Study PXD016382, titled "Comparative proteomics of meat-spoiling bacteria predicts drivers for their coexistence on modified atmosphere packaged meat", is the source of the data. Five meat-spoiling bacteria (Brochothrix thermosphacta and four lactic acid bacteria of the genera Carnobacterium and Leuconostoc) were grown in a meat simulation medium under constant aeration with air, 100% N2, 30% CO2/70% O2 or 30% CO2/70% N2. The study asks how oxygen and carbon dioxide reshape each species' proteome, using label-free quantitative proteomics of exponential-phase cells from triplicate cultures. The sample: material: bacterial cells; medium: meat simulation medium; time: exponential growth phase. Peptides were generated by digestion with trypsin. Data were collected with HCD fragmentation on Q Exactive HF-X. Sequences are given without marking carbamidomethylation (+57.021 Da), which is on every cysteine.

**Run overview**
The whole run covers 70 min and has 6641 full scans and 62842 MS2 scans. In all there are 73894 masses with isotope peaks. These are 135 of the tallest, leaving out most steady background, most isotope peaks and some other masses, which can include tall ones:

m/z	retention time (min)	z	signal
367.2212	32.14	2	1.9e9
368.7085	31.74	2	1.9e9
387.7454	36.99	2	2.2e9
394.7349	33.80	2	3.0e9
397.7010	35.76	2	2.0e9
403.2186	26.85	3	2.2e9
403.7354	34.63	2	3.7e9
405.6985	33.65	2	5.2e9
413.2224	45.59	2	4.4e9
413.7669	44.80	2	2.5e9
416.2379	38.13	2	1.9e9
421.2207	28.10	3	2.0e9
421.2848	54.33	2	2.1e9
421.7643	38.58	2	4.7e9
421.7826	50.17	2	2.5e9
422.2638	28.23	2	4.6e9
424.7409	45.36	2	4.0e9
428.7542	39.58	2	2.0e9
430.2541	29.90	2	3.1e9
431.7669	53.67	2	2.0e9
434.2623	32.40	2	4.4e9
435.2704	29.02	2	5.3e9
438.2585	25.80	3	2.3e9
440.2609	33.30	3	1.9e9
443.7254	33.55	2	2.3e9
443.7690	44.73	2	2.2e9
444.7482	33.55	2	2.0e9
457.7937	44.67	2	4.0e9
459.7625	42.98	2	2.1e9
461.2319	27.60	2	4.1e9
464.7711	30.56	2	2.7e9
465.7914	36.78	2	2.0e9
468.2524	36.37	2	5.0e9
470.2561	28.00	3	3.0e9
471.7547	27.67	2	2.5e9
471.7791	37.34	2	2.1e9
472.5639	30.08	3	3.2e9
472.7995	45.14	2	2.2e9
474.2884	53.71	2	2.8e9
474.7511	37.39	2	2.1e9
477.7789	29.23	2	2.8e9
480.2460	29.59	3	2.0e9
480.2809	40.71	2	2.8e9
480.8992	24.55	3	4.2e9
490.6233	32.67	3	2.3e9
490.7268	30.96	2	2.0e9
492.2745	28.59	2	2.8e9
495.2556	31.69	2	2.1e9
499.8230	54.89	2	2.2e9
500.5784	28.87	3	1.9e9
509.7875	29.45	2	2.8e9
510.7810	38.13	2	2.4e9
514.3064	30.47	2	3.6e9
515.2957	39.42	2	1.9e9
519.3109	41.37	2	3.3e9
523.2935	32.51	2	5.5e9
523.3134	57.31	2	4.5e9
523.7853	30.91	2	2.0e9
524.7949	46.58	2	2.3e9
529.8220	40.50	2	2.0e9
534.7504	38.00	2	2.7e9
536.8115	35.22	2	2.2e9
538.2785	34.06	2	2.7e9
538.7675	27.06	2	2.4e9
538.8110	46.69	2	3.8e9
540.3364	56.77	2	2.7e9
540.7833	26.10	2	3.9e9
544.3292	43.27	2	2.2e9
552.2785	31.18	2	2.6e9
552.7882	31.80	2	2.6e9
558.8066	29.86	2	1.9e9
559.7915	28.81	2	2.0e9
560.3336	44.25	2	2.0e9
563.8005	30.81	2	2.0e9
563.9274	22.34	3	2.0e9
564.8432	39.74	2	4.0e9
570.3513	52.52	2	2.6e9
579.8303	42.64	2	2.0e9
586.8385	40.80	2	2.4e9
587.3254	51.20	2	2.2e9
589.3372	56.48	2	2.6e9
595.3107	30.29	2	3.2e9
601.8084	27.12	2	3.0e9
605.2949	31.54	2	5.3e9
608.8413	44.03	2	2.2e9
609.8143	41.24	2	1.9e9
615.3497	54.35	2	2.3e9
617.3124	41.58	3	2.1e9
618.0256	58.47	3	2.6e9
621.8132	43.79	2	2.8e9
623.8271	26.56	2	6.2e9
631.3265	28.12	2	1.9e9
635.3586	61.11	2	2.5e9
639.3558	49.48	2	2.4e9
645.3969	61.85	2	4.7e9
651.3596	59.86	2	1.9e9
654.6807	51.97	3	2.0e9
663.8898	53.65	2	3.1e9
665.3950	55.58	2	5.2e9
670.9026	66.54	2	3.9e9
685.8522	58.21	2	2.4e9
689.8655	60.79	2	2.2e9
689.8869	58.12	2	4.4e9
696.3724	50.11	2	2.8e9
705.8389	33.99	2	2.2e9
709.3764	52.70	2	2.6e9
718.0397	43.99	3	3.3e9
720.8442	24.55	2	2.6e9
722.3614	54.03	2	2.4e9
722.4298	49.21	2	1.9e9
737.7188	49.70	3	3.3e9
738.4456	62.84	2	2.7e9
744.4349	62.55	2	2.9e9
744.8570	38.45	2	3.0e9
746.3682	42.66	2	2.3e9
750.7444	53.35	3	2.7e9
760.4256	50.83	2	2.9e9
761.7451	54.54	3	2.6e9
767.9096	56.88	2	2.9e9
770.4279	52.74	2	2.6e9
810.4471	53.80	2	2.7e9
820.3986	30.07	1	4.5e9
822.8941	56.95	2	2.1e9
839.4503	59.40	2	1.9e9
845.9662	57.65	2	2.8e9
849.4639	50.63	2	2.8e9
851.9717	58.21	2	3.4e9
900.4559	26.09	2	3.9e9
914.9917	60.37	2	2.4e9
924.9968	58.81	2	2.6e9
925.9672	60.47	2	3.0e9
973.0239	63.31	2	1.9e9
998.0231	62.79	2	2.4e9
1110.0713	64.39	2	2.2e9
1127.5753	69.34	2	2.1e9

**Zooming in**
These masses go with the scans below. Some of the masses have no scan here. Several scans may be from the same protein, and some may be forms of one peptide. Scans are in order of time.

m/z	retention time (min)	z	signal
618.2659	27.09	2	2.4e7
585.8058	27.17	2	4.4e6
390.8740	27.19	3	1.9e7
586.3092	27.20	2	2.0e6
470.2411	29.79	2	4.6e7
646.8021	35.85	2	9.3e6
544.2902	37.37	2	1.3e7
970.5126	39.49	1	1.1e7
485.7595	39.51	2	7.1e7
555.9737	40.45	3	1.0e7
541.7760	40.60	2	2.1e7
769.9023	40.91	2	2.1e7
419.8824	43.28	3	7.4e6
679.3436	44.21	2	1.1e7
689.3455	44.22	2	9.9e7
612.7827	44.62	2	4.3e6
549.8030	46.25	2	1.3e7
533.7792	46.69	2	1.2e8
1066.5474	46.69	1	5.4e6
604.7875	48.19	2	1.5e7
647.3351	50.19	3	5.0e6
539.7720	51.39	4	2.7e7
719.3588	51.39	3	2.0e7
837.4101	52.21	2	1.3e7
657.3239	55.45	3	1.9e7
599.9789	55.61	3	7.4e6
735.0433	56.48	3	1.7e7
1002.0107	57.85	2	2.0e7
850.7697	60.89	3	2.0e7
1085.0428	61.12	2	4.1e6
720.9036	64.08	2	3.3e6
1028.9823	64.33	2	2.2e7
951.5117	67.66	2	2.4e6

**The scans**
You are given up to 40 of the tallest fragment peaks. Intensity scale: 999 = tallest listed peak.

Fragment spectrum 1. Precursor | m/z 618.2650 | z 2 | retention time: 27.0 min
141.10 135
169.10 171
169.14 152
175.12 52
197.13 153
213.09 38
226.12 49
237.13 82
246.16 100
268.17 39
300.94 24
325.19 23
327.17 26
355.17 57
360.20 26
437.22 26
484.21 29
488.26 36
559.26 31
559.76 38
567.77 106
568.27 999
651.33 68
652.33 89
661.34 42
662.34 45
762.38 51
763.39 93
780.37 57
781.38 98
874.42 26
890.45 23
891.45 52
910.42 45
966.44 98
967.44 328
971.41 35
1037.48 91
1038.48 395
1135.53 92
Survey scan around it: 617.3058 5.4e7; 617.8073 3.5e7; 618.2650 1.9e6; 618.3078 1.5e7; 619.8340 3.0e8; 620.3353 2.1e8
Assigned peaks: 237.13 [a2], 971.41 [y8]
Interpretation: TYNDEDYTSK
Chance of being right: 60%
Source protein: Two-component system activity regulator YycH (yycH, A0AAW9K5I2), if the peptide is right

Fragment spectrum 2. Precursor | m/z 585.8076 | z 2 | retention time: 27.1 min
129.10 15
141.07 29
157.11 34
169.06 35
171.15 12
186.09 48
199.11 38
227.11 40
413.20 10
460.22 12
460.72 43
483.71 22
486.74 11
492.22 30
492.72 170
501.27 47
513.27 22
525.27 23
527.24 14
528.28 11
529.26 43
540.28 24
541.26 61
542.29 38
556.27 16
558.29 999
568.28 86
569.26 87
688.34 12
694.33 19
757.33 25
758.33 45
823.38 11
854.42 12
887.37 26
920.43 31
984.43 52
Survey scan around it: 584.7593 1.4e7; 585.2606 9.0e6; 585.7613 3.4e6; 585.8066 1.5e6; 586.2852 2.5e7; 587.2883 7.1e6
Assigned peaks: 171.15 [a2], 413.20 [y7++], 486.74 [y8++], 569.26 [y5-H2O], 688.34 [y6]
Interpretation: VVFHTDNNPK
Chance of being right: 90%
Source protein: Two-component system activity regulator YycH (yycH, A0AAW9K5I2)

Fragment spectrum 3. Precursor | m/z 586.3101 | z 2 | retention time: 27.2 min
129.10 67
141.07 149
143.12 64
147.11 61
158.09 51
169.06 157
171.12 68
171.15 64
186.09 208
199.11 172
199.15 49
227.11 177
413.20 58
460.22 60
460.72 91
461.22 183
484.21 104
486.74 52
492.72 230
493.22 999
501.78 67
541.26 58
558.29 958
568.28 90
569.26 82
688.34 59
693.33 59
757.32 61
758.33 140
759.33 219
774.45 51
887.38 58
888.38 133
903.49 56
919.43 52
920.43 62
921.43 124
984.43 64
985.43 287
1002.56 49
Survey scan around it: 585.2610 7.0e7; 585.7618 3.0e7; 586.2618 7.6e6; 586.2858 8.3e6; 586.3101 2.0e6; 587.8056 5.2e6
Assigned peaks: 129.10 [y1-H2O], 147.11 [y1], 171.15 [a2], 199.15 [b2], 413.20 [y7++], 486.74 [y8++], 688.34 [y6]
Interpretation: VVFHTDNNPK selected as M+1
Chance of being right: 80%
Source protein: Two-component system activity regulator YycH (yycH, A0AAW9K5I2), if the peptide is right

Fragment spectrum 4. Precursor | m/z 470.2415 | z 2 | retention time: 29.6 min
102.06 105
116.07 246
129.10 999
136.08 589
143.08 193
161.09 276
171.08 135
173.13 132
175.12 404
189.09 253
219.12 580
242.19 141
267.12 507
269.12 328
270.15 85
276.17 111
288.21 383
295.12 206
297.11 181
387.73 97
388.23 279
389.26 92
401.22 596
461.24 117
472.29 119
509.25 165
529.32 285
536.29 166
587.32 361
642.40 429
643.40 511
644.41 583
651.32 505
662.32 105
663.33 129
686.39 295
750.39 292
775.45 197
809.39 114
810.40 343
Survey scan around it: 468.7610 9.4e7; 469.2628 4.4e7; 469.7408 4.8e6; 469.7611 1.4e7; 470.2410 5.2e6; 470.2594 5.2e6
Assigned peaks: 161.09 [a2], 171.08 [b2-H2O], 175.12 [y1], 189.09 [b2], 270.15 [b3-H2O], 276.17 [y2], 389.26 [y3], 472.29 [y4-CH4SO], 536.29 [y4], 587.32 [y5-CH4SO], 651.32 [y5], 686.39 [y6-CH4SO], 750.39 [y6]
Interpretation: STVDM[Oxidation]ITR selected as M+1
Chance of being right: 99%
Source protein: ATP synthase gamma chain (atpG, A0AAW9JUX2)

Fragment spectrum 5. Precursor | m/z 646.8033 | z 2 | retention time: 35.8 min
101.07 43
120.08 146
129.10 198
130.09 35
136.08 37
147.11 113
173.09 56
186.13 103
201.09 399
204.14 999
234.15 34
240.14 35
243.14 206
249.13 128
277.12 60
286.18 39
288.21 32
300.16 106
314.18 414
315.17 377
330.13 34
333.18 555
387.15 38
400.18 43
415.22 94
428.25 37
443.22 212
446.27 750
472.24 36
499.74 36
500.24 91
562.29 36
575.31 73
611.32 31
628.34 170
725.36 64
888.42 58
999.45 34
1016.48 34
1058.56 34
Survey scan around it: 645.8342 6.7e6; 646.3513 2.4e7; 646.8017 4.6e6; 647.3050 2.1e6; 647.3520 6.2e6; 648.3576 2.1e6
Assigned peaks: 101.07 [immonium Q], 120.08 [immonium F], 129.10 [y1-H2O], 130.09 [y1-NH3], 136.08 [immonium Y], 147.11 [y1], 234.15 [y2], 249.13 [a2], 277.12 [b2], 499.74 [y8-H2O++], 562.29 [y5], 725.36 [y6], 888.42 [y7], 999.45 [y8-NH3], 1016.48 [y8]
Interpretation: FEQYYDNVSK
Chance of being right: 90%
Source protein: Two-component system activity regulator YycH (yycH, A0AAW9K5I2)

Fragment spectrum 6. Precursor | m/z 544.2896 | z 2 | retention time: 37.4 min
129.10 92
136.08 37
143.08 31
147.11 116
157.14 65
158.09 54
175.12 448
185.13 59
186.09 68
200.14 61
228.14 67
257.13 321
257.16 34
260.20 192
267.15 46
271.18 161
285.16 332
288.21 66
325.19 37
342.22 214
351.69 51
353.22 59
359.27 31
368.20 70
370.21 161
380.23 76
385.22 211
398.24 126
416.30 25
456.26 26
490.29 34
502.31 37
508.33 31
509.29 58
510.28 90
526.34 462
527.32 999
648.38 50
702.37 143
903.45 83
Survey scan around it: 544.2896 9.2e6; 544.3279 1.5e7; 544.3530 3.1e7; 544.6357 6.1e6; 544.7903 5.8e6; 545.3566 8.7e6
Assigned peaks: 157.14 [a2], 158.09 [y1-NH3], 175.12 [y1], 185.13 [b2], 351.69 [y6++], 368.20 [b4-H2O], 490.29 [y4], 702.37 [y6], 903.45 [y8]
Interpretation: LASNPDLMAR
Chance of being right: 90%
Source protein: Two-component system activity regulator YycH (yycH, A0AAW9K5I2)

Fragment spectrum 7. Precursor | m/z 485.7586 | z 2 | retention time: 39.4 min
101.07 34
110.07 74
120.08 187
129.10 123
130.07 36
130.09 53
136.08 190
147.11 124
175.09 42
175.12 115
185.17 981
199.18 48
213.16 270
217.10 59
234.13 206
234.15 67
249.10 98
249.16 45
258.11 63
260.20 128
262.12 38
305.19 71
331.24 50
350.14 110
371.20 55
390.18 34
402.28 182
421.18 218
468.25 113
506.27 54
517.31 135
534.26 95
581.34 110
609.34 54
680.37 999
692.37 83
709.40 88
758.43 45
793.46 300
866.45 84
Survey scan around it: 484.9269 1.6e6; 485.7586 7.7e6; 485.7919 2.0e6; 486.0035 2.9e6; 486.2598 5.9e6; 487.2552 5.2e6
Assigned peaks: 101.07 [immonium Q], 120.08 [immonium F], 129.10 [y1-H2O], 130.09 [y1-NH3], 136.08 [immonium Y], 147.11 [y1], 234.13 [a2], 234.15 [y2], 262.12 [b2], 305.19 [y3], 390.18 [b3], 468.25 [y4], 581.34 [y5], 692.37 [y6-NH3], 709.40 [y6]
Interpretation: NFQIYASK
Chance of being right: 99%
Source protein: ATP synthase gamma chain (atpG, A0AAW9JUX2)

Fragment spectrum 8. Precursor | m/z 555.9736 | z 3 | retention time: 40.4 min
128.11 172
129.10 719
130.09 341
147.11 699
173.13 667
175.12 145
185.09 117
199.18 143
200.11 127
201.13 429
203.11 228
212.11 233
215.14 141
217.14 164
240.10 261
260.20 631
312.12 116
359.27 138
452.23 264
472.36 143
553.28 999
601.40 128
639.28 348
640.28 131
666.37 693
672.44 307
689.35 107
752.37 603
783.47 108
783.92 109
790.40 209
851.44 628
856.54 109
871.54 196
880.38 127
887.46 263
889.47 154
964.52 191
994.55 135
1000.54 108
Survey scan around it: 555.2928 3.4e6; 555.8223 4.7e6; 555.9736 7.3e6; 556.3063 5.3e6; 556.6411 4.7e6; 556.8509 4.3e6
Assigned peaks: 173.13 [a2], 175.12 [y1], 201.13 [b2], 452.23 [y3], 553.28 [y4], 666.37 [y5], 783.92 [y13++], 887.46 [b8], 994.55 [y8], 1000.54 [b9]
Interpretation: VTVDKETNILTYNR
Chance of being right: 99%
Source protein: Two-component system activity regulator YycH (yycH, A0AAW9K5I2)

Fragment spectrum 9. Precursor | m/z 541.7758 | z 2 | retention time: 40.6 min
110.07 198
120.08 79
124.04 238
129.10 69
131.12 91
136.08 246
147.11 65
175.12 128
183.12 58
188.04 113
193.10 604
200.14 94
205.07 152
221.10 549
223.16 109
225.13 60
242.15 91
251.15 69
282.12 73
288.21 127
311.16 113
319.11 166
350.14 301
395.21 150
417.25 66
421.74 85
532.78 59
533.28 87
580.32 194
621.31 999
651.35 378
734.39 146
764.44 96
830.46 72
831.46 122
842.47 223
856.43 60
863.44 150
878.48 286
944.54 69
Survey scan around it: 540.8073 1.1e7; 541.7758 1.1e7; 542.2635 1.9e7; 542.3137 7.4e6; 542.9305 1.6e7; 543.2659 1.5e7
Assigned peaks: 136.08 [immonium Y], 175.12 [y1], 205.07 [b2], 288.21 [y2], 319.11 [b3], 417.25 [y3], 580.32 [y4], 651.35 [y5], 764.44 [y6], 878.48 [y7]
Interpretation: GM[Oxidation]NLAYELR
Chance of being right: 99%
Source protein: ATP synthase gamma chain (atpG, A0AAW9JUX2)

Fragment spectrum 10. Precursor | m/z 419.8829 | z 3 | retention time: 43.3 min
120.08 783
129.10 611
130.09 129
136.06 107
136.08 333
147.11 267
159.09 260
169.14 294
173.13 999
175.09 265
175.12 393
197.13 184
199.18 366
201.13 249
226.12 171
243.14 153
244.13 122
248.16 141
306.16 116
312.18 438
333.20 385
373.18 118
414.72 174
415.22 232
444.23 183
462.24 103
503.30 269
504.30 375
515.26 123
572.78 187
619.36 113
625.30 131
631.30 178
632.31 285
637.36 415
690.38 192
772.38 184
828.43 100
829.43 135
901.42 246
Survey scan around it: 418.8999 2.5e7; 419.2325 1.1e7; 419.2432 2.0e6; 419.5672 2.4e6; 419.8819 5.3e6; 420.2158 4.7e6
Assigned peaks: 120.08 [immonium F], 129.10 [y1-H2O], 130.09 [y1-NH3], 136.08 [immonium Y], 147.11 [y1], 159.09 [immonium W], 201.13 [a2], 333.20 [y2], 373.18 [internal DKE], 444.23 [y3-H2O], 462.24 [y3], 515.26 [y7++], 572.78 [y8++], 625.30 [y4], 772.38 [y5], 901.42 [y6]
Interpretation: LDKEFYEWK
Chance of being right: 99%
Source protein: Two-component system activity regulator YycH (yycH, A0AAW9K5I2)

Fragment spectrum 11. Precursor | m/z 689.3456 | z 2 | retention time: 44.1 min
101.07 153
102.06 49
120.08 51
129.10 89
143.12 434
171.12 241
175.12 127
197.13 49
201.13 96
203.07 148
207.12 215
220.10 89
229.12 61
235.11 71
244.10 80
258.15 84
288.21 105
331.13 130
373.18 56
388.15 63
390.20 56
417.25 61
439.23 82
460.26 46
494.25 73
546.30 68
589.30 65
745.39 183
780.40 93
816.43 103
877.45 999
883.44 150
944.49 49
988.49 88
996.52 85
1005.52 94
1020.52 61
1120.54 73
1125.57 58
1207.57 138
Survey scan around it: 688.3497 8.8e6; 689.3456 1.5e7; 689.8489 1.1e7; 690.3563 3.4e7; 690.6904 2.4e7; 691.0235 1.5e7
Assigned peaks: 101.07 [immonium Q], 102.06 [immonium E], 120.08 [immonium F], 143.12 [a2], 171.12 [b2], 175.12 [y1], 201.13 [internal IS], 203.07 [internal SD], 207.12 [internal SF-CO], 235.11 [internal SF], 244.10 [internal DQ], 258.15 [b3], 288.21 [y2], 331.13 [internal SDQ], 373.18 [b4], 417.25 [y3], 439.23 [y7++], 494.25 [y8-H2O++], 546.30 [y4], 780.40 [y6], 877.45 [y7], 988.49 [y8-NH3], 1005.52 [y8], 1120.54 [y9], 1207.57 [y10]
Interpretation: GISDQPSFEEIR
Chance of being right: 99%
Source protein: ATP synthase gamma chain (atpG, A0AAW9JUX2)

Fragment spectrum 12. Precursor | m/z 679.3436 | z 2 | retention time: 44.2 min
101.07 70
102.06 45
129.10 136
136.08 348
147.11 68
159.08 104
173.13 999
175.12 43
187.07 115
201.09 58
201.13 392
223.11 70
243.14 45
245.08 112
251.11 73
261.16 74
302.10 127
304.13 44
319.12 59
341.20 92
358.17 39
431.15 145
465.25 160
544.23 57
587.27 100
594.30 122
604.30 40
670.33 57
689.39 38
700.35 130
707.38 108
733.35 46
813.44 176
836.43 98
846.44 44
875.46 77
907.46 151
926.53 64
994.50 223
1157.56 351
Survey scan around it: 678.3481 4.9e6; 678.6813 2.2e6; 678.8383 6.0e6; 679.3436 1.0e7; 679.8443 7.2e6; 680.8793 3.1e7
Assigned peaks: 102.06 [immonium E], 129.10 [y1-H2O], 136.08 [immonium Y], 147.11 [y1], 159.08 [internal SA], 173.13 [a2], 201.13 [b2], 223.11 [internal YS-CO], 243.14 [internal EI], 251.11 [internal YS], 261.16 [y2], 465.25 [y4], 594.30 [y5], 670.33 [p-H2O++], 707.38 [y6], 836.43 [y7], 907.46 [y8], 994.50 [y9], 1157.56 [y10]
Interpretation: TVYSAEIEGFNK
Chance of being right: 99%
Source protein: Two-component system activity regulator YycH (yycH, A0AAW9K5I2)
Probable second peptide in the scan: DADEILIMDHGK, charge 2, m/z 678.84; its peaks: 187.07 [b2], 302.10 [b3], 341.20 [y3], 431.15 [b4], 544.23 [b5], 587.27 [y5], 700.35 [y6], 813.44 [y7], 926.53 [y8]

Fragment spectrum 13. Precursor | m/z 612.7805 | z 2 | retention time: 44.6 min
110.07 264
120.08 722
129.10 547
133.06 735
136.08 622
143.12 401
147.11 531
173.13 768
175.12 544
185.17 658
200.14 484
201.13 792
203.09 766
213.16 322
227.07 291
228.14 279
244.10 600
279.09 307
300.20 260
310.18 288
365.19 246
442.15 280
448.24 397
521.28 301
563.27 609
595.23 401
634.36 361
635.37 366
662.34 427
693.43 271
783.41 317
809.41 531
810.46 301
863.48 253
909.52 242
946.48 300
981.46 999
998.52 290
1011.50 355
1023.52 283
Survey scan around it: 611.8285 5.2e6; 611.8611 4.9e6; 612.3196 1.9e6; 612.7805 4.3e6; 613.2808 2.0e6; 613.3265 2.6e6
Assigned peaks: 129.10 [y1-H2O], 136.08 [immonium Y], 147.11 [y1], 279.09 [b2], 365.19 [y3], 442.15 [b3], 521.28 [y5], 783.41 [y7], 946.48 [y8]
Interpretation: M[Oxidation]MYYVGVMSK
Chance of being right: 55%
Other possibilities: MM[Oxidation]YYVGVMSK, probability 30%
Source protein: GyrI-like domain-containing protein (RAK27_00725, A0AAW9JRG8)

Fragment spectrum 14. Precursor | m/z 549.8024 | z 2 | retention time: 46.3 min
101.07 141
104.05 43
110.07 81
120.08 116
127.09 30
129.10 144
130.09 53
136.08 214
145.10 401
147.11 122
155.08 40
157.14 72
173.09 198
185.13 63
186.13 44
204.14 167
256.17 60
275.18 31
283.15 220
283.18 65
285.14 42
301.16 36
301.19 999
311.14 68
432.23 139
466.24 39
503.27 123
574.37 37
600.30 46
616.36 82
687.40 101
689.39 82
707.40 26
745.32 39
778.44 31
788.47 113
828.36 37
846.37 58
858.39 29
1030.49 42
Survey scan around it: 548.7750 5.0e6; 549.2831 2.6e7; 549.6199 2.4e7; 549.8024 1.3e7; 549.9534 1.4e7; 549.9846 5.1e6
Assigned peaks: 101.07 [immonium Q], 120.08 [immonium F], 129.10 [y1-H2O], 130.09 [y1-NH3], 136.08 [immonium Y], 147.11 [y1], 275.18 [y2], 283.15 [a2], 311.14 [b2], 574.37 [y5], 689.39 [y6], 788.47 [y7]
Interpretation: YFVDVSIQK
Chance of being right: 99%
Source protein: Two-component system activity regulator YycH (yycH, A0AAW9K5I2)

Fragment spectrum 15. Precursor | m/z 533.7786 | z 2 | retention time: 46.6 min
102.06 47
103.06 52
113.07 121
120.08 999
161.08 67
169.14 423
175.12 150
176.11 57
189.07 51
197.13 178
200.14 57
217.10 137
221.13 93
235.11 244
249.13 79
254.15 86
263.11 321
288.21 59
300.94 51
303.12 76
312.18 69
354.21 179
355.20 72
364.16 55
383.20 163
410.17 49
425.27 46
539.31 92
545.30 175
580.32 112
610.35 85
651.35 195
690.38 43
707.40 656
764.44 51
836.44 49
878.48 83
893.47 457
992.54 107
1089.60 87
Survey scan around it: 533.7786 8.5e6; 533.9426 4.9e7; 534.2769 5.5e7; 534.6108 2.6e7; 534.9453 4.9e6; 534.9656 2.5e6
Compared with scan 9, this peptide measures about 15.99 Da lighter. Shared peaks include scan 9's y1, y2, y4, y5, y6 and y7. Moved by the same mass: scan 9's b2 to 189.07, b3 to 303.12.
Assigned peaks: 102.06 [immonium E], 161.08 [a2], 175.12 [y1], 189.07 [b2], 288.21 [y2], 303.12 [b3], 580.32 [y4], 651.35 [y5], 764.44 [y6], 878.48 [y7]
Interpretation: GMNLAYELR
Chance of being right: 90%
Source protein: ATP synthase gamma chain (atpG, A0AAW9JUX2)

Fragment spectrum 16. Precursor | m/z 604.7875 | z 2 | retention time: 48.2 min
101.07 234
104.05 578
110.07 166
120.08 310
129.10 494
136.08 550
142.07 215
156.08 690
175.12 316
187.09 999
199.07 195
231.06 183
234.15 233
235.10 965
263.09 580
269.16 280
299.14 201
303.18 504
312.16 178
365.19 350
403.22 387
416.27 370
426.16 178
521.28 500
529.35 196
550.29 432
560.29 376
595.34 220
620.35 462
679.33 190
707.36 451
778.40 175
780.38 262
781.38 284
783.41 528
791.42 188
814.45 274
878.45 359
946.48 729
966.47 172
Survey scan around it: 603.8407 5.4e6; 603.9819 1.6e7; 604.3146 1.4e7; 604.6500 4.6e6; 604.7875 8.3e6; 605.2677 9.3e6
Assigned peaks: 104.05 [immonium M], 129.10 [y1-H2O], 136.08 [immonium Y], 234.15 [y2], 235.10 [a2], 263.09 [b2], 365.19 [y3], 426.16 [b3], 521.28 [y5], 620.35 [y6], 783.41 [y7], 946.48 [y8]
Interpretation: MMYYVGVMSK
Chance of being right: 99%
Source protein: GyrI-like domain-containing protein (RAK27_00725, A0AAW9JRG8)
Probable second peptide in the scan: ESLSDM[Oxidation]ILGAR, charge 2, m/z 604.31; its peaks: 175.12 [y1], 303.18 [y3], 416.27 [y4], 529.35 [y5], 791.42 [y7], 878.45 [y8]

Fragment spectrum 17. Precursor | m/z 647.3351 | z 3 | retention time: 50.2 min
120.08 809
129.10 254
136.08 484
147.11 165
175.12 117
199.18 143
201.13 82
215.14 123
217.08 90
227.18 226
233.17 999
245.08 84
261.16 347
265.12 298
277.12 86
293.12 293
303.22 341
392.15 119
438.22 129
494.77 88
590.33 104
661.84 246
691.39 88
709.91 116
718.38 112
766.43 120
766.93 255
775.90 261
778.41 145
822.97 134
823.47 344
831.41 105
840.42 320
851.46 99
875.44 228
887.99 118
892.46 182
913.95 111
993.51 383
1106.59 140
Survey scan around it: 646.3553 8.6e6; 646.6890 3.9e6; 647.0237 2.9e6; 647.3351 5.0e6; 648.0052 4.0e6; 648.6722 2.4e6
Assigned peaks: 120.08 [immonium F], 175.12 [y1], 201.13 [internal LS], 215.14 [internal IT], 217.08 [internal SE], 233.17 [a2], 245.08 [internal ED], 261.16 [b2], 277.12 [internal FE], 303.22 [y2], 392.15 [internal FED], 438.22 [y8-NH3++], 590.33 [y5], 661.84 [y12++], 691.39 [y6], 718.38 [y13++], 775.90 [y14++], 778.41 [y7], 831.41 [y15-H2O++], 840.42 [y15++], 875.44 [y8-NH3], 892.46 [y8], 913.95 [y16++], 993.51 [y9], 1106.59 [y10]
Interpretation: LFEDLSEITNSTTADKR
Chance of being right: 99%
Source protein: Two-component system activity regulator YycH (yycH, A0AAW9K5I2)

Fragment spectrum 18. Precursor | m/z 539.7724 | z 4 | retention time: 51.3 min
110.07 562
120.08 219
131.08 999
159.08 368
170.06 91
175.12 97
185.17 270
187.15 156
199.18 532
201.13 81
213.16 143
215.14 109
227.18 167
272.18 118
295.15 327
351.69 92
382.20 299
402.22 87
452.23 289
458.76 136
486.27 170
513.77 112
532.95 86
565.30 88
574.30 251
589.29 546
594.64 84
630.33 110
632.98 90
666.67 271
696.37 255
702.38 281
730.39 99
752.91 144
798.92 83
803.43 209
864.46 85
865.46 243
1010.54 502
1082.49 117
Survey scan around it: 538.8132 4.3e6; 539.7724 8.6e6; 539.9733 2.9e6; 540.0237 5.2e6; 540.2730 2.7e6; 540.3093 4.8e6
Assigned peaks: 110.07 [immonium H], 131.08 [a2], 159.08 [b2], 175.12 [y1], 187.15 [internal LT-CO], 199.18 [internal II-CO], 201.13 [internal SI], 215.14 [internal LT], 227.18 [internal II], 295.15 [y4++], 351.69 [y5++], 402.22 [y6++], 452.23 [y3], 458.76 [y7++], 532.95 [y13+++], 589.29 [y4], 594.64 [y15+++], 630.33 [y10++], 632.98 [y16+++], 666.67 [y17+++], 702.38 [y5], 730.39 [y12++], 798.92 [y13++], 803.43 [y6]
Interpretation: SATDNAHSIIDDLTIHYNR
Chance of being right: 99%
Source protein: ATP synthase gamma chain (atpG, A0AAW9JUX2)

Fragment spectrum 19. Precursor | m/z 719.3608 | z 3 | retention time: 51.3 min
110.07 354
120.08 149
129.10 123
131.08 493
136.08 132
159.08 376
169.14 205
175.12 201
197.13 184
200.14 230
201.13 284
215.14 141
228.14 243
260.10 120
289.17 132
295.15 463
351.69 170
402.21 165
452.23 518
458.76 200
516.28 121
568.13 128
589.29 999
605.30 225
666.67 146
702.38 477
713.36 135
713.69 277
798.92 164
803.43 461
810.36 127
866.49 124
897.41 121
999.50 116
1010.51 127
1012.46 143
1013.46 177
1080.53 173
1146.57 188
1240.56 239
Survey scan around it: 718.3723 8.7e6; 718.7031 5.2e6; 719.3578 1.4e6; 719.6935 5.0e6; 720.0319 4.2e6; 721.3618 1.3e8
The same neutral mass as scan 18, at another charge and at about the same time. The peaks in common include that scan's y4++, y5, y5++, y6, y6++, y7++, y13++ and y17+++.
Assigned peaks: 110.07 [immonium H], 131.08 [a2], 136.08 [immonium Y], 159.08 [b2], 175.12 [y1], 197.13 [internal LT-H2O], 201.13 [internal SI], 215.14 [internal LT], 289.17 [y2], 295.15 [y4++], 351.69 [y5++], 402.21 [y6++], 452.23 [y3], 458.76 [y7++], 516.28 [y8++], 589.29 [y4], 666.67 [y17+++], 702.38 [y5], 713.36 [p-H2O+++], 713.69 [p-NH3+++], 798.92 [y13++], 803.43 [y6], 897.41 [b9], 999.50 [y17++], 1010.51 [b10], 1146.57 [y9], 1240.56 [b12]
Interpretation: SATDNAHSIIDDLTIHYNR
Chance of being right: 99%
Source protein: ATP synthase gamma chain (atpG, A0AAW9JUX2)

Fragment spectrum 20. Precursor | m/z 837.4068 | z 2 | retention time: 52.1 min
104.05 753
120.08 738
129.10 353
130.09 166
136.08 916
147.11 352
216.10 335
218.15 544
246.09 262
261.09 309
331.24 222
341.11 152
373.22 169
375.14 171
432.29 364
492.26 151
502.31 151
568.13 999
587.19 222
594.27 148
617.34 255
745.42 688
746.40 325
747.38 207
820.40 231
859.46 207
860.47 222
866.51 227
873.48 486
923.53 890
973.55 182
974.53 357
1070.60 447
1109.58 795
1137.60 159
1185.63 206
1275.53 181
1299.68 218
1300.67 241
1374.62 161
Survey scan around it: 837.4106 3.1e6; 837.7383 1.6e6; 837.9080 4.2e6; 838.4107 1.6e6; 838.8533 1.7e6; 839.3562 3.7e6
Assigned peaks: 104.05 [immonium M], 120.08 [immonium F], 129.10 [y1-H2O], 130.09 [y1-NH3], 136.08 [immonium Y], 147.11 [y1], 216.10 [internal GGT], 218.15 [y2], 246.09 [b3], 261.09 [internal ME], 331.24 [y3], 375.14 [b4], 432.29 [y4], 587.19 [b6-NH3], 866.51 [y8], 923.53 [y9], 1070.60 [y10], 1185.63 [y11], 1299.68 [y12]
Interpretation: GGMENDFGGTYLTIAK
Chance of being right: 99%
Source protein: Two-component system activity regulator YycH (yycH, A0AAW9K5I2)

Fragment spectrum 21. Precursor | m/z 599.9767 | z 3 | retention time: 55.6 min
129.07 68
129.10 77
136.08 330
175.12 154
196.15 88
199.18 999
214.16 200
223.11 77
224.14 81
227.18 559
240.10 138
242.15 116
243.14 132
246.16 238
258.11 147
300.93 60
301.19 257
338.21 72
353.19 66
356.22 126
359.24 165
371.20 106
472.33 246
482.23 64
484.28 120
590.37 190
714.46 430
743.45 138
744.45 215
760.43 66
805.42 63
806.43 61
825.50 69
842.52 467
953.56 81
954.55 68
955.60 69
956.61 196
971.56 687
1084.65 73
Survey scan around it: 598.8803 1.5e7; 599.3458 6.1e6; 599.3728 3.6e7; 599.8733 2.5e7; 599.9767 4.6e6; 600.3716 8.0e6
Assigned peaks: 136.08 [immonium Y], 223.11 [a2], 301.19 [y3]
Interpretation: YSISELKDFEVWPGK
Chance of being right: 60%
Source protein: Two-component system activity regulator YycH (yycH, A0AAW9K5I2), if the peptide is right

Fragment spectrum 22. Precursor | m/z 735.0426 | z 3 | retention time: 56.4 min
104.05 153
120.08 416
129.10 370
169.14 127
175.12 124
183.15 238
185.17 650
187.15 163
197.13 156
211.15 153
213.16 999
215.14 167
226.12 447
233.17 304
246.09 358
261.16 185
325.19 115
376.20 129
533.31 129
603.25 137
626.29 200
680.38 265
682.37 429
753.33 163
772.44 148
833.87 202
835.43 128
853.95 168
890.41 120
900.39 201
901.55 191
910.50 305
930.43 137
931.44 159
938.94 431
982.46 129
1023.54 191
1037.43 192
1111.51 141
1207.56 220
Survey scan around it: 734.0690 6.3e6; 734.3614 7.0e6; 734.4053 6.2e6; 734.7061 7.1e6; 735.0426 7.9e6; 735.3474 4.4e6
Assigned peaks: 120.08 [immonium F], 175.12 [y1], 185.17 [a2], 213.16 [b2], 325.19 [internal PLN], 376.20 [y3], 626.29 [y16+++], 753.33 [y6], 833.87 [y14++], 890.41 [y15++], 900.39 [y7], 938.94 [y16++]
Interpretation: IVIPLNESGEIHFFDDNSR selected as M+1
Chance of being right: 99%
Source protein: Two-component system activity regulator YycH (yycH, A0AAW9K5I2)

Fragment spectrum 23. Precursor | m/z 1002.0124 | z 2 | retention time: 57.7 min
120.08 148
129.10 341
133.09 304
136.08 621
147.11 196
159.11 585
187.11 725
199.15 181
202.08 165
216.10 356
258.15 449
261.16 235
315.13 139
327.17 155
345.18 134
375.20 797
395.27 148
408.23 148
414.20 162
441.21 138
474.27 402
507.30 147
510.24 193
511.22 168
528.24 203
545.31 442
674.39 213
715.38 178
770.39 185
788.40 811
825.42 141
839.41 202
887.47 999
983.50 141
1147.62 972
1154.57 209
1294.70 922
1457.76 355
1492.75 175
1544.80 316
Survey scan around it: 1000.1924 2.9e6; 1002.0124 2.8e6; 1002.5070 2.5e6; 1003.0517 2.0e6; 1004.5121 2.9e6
Assigned peaks: 120.08 [immonium F], 129.10 [y1-H2O], 136.08 [immonium Y], 147.11 [y1], 159.11 [a2], 187.11 [b2], 202.08 [internal SN], 258.15 [b3], 261.16 [y2], 315.13 [internal NEA], 327.17 [b4-H2O], 345.18 [b4], 375.20 [y3], 414.20 [internal VNEA], 441.21 [b5-H2O], 474.27 [y4], 507.30 [internal FFIV], 528.24 [b6-H2O], 545.31 [y5], 770.39 [y7-H2O], 788.40 [y7], 887.47 [y8], 1147.62 [y10], 1294.70 [y11], 1457.76 [y12], 1544.80 [y13]
Interpretation: SVASNSYFFIVNEAVNNK
Chance of being right: 99%
Source protein: GyrI-like domain-containing protein (RAK27_00725, A0AAW9JRG8)

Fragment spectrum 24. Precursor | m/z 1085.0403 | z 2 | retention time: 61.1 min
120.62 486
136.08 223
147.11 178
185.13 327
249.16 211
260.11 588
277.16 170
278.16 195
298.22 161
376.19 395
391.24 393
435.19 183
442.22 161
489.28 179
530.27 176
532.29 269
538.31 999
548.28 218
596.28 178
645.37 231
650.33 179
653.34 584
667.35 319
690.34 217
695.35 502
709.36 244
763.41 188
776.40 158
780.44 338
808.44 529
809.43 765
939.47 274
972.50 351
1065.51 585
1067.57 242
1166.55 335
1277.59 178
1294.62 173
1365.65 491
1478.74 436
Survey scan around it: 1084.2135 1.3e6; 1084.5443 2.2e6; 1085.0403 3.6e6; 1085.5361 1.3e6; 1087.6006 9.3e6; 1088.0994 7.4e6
Assigned peaks: 147.11 [y1], 260.11 [b2], 690.34 [b6], 1065.51 [y9], 1166.55 [y10], 1277.59 [y11-NH3], 1294.62 [y11], 1365.65 [y12], 1478.74 [y13]
Interpretation: MQMSLVIAQTPVFDEMAEK selected as M+1
Chance of being right: 90%
Source protein: Two-component system activity regulator YycH (yycH, A0AAW9K5I2)

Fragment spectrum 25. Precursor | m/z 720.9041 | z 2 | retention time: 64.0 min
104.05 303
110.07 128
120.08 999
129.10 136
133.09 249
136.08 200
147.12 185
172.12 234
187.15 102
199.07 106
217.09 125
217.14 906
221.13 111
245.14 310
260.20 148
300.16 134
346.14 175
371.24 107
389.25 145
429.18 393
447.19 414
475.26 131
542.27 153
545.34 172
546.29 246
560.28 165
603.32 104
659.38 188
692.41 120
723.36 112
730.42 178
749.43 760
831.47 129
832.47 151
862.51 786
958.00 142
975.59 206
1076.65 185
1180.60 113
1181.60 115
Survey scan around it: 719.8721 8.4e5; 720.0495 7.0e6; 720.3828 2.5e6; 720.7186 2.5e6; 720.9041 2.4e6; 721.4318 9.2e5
Assigned peaks: 120.08 [immonium F], 129.10 [y1-H2O], 147.12 [y1], 199.07 [b2-H2O], 217.09 [b2], 260.20 [y2], 346.14 [b3-H2O], 389.25 [y3], 447.19 [b4-H2O], 545.34 [y5], 560.28 [b5-H2O], 692.41 [y6], 749.43 [y7], 862.51 [y8], 975.59 [y9], 1076.65 [y10], 1180.60 [b11], 1181.60 [b11 isotope]
Interpretation: ESFTILGFGVELK selected as M+1
Chance of being right: 99%
Source protein: GyrI-like domain-containing protein (RAK27_00725, A0AAW9JRG8)

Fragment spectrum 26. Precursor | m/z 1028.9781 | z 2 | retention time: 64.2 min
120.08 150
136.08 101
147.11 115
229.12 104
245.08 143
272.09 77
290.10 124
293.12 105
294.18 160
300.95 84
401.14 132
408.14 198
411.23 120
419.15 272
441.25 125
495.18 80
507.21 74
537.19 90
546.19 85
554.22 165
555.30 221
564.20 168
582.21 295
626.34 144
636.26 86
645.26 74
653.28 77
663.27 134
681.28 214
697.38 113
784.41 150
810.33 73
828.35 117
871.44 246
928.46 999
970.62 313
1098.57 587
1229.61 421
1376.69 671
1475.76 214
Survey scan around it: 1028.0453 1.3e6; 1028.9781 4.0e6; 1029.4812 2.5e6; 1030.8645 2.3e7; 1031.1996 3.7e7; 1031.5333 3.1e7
Assigned peaks: 120.08 [immonium F], 136.08 [immonium Y], 147.11 [y1], 245.08 [internal DE], 272.09 [b3-H2O], 290.10 [b3], 293.12 [internal EY], 294.18 [y2], 401.14 [b4-H2O], 408.14 [internal DEY], 419.15 [b4], 441.25 [y3], 495.18 [internal SDEY], 507.21 [internal DEYV], 554.22 [a5], 555.30 [y4], 564.20 [b5-H2O], 582.21 [b5], 626.34 [y5], 653.28 [a6], 663.27 [b6-H2O], 681.28 [b6], 697.38 [y6], 784.41 [y7], 810.33 [b7-H2O], 828.35 [b7], 871.44 [y8], 928.46 [y9], 1098.57 [y11], 1229.61 [y12], 1376.69 [y13], 1475.76 [y14]
Interpretation: SSDEYVFMAVGSSAANFFK
Chance of being right: 90%
Source protein: ATP synthase gamma chain (atpG, A0AAW9JUX2)

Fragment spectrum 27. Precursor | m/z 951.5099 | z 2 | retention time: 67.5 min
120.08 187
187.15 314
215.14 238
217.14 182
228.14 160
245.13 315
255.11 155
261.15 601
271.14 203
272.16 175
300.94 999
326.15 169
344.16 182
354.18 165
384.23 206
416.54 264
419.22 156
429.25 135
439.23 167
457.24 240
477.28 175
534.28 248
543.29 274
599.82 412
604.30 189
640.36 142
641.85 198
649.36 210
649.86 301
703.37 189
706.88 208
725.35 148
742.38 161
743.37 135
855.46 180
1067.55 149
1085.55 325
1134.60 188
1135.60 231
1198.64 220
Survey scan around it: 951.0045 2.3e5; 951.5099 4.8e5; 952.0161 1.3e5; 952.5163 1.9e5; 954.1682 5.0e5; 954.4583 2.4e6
Assigned peaks: 261.15 [y2], 271.14 [b3], 272.16 [internal SAL], 384.23 [b4], 419.22 [y4], 604.30 [y7], 703.37 [y8], 725.35 [b7-NH3], 742.38 [b7], 855.46 [b8], 1067.55 [b10-H2O], 1085.55 [b10], 1198.64 [b11]
Interpretation: QAAITQEITEIVGGASALE selected as M+1
Chance of being right: 99%
Source protein: ATP synthase gamma chain (atpG, A0AAW9JUX2)

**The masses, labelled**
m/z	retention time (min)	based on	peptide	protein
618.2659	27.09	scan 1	TYNDEDYTSK (uncertain)	yycH, if the peptide is right
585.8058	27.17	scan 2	VVFHTDNNPK	yycH
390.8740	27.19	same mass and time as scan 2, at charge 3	VVFHTDNNPK	yycH
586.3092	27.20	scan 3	VVFHTDNNPK selected as M+1 (uncertain)	yycH, if the peptide is right
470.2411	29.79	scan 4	STVDM[Oxidation]ITR selected as M+1	atpG
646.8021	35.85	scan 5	FEQYYDNVSK	yycH
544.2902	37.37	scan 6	LASNPDLMAR	yycH
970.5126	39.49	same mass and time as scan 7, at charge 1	NFQIYASK	atpG
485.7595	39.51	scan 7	NFQIYASK	atpG
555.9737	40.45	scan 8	VTVDKETNILTYNR	yycH
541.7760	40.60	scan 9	GM[Oxidation]NLAYELR	atpG
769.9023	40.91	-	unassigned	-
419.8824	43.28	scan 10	LDKEFYEWK	yycH
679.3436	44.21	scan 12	TVYSAEIEGFNK	yycH
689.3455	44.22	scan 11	GISDQPSFEEIR	atpG
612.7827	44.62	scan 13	M[Oxidation]MYYVGVMSK (site uncertain)	GyrI-like domain-containing protein (A0AAW9JRG8)
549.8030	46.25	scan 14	YFVDVSIQK	yycH
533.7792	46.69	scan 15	GMNLAYELR	atpG
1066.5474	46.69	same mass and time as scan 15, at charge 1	GMNLAYELR	atpG
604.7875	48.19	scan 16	MMYYVGVMSK	GyrI-like domain-containing protein (A0AAW9JRG8)
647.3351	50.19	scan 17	LFEDLSEITNSTTADKR	yycH
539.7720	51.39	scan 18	SATDNAHSIIDDLTIHYNR	atpG
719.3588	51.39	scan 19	SATDNAHSIIDDLTIHYNR	atpG
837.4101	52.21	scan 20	GGMENDFGGTYLTIAK	yycH
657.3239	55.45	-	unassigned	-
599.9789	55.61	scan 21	YSISELKDFEVWPGK (uncertain)	yycH, if the peptide is right
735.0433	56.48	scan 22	IVIPLNESGEIHFFDDNSR selected as M+1	yycH
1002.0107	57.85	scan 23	SVASNSYFFIVNEAVNNK	GyrI-like domain-containing protein (A0AAW9JRG8)
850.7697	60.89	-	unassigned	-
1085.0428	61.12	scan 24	MQMSLVIAQTPVFDEMAEK selected as M+1	yycH
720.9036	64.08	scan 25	ESFTILGFGVELK selected as M+1	GyrI-like domain-containing protein (A0AAW9JRG8)
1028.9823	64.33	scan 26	SSDEYVFMAVGSSAANFFK	atpG
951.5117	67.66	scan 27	QAAITQEITEIVGGASALE selected as M+1	atpG

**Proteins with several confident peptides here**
- Scans 2, 5, 6, 8, 10, 12, 14, 17, 20, 22 and 24: 11 peptides of Two-component system activity regulator YycH (yycH, A0AAW9K5I2). These scans cover residues 60-88, 145-175, 188-196, 230-270, 327-342 and 349-367 of its 447 residues. Scans 1, 3 and 21 may belong here too.
- Scans 4, 7, 9, 11, 15, 18, 19, 26 and 27: 7 peptides of ATP synthase gamma chain (atpG, A0AAW9JUX2). These scans cover residues 42-49, 115-122, 126-144, 147-167, 266-284 and 287-305 of its 305 residues.
- Scans 13, 16, 23 and 25: 3 peptides of GyrI-like domain-containing protein (RAK27_00725, A0AAW9JRG8). These scans cover residues 10-22 and 53-80 of its 159 residues.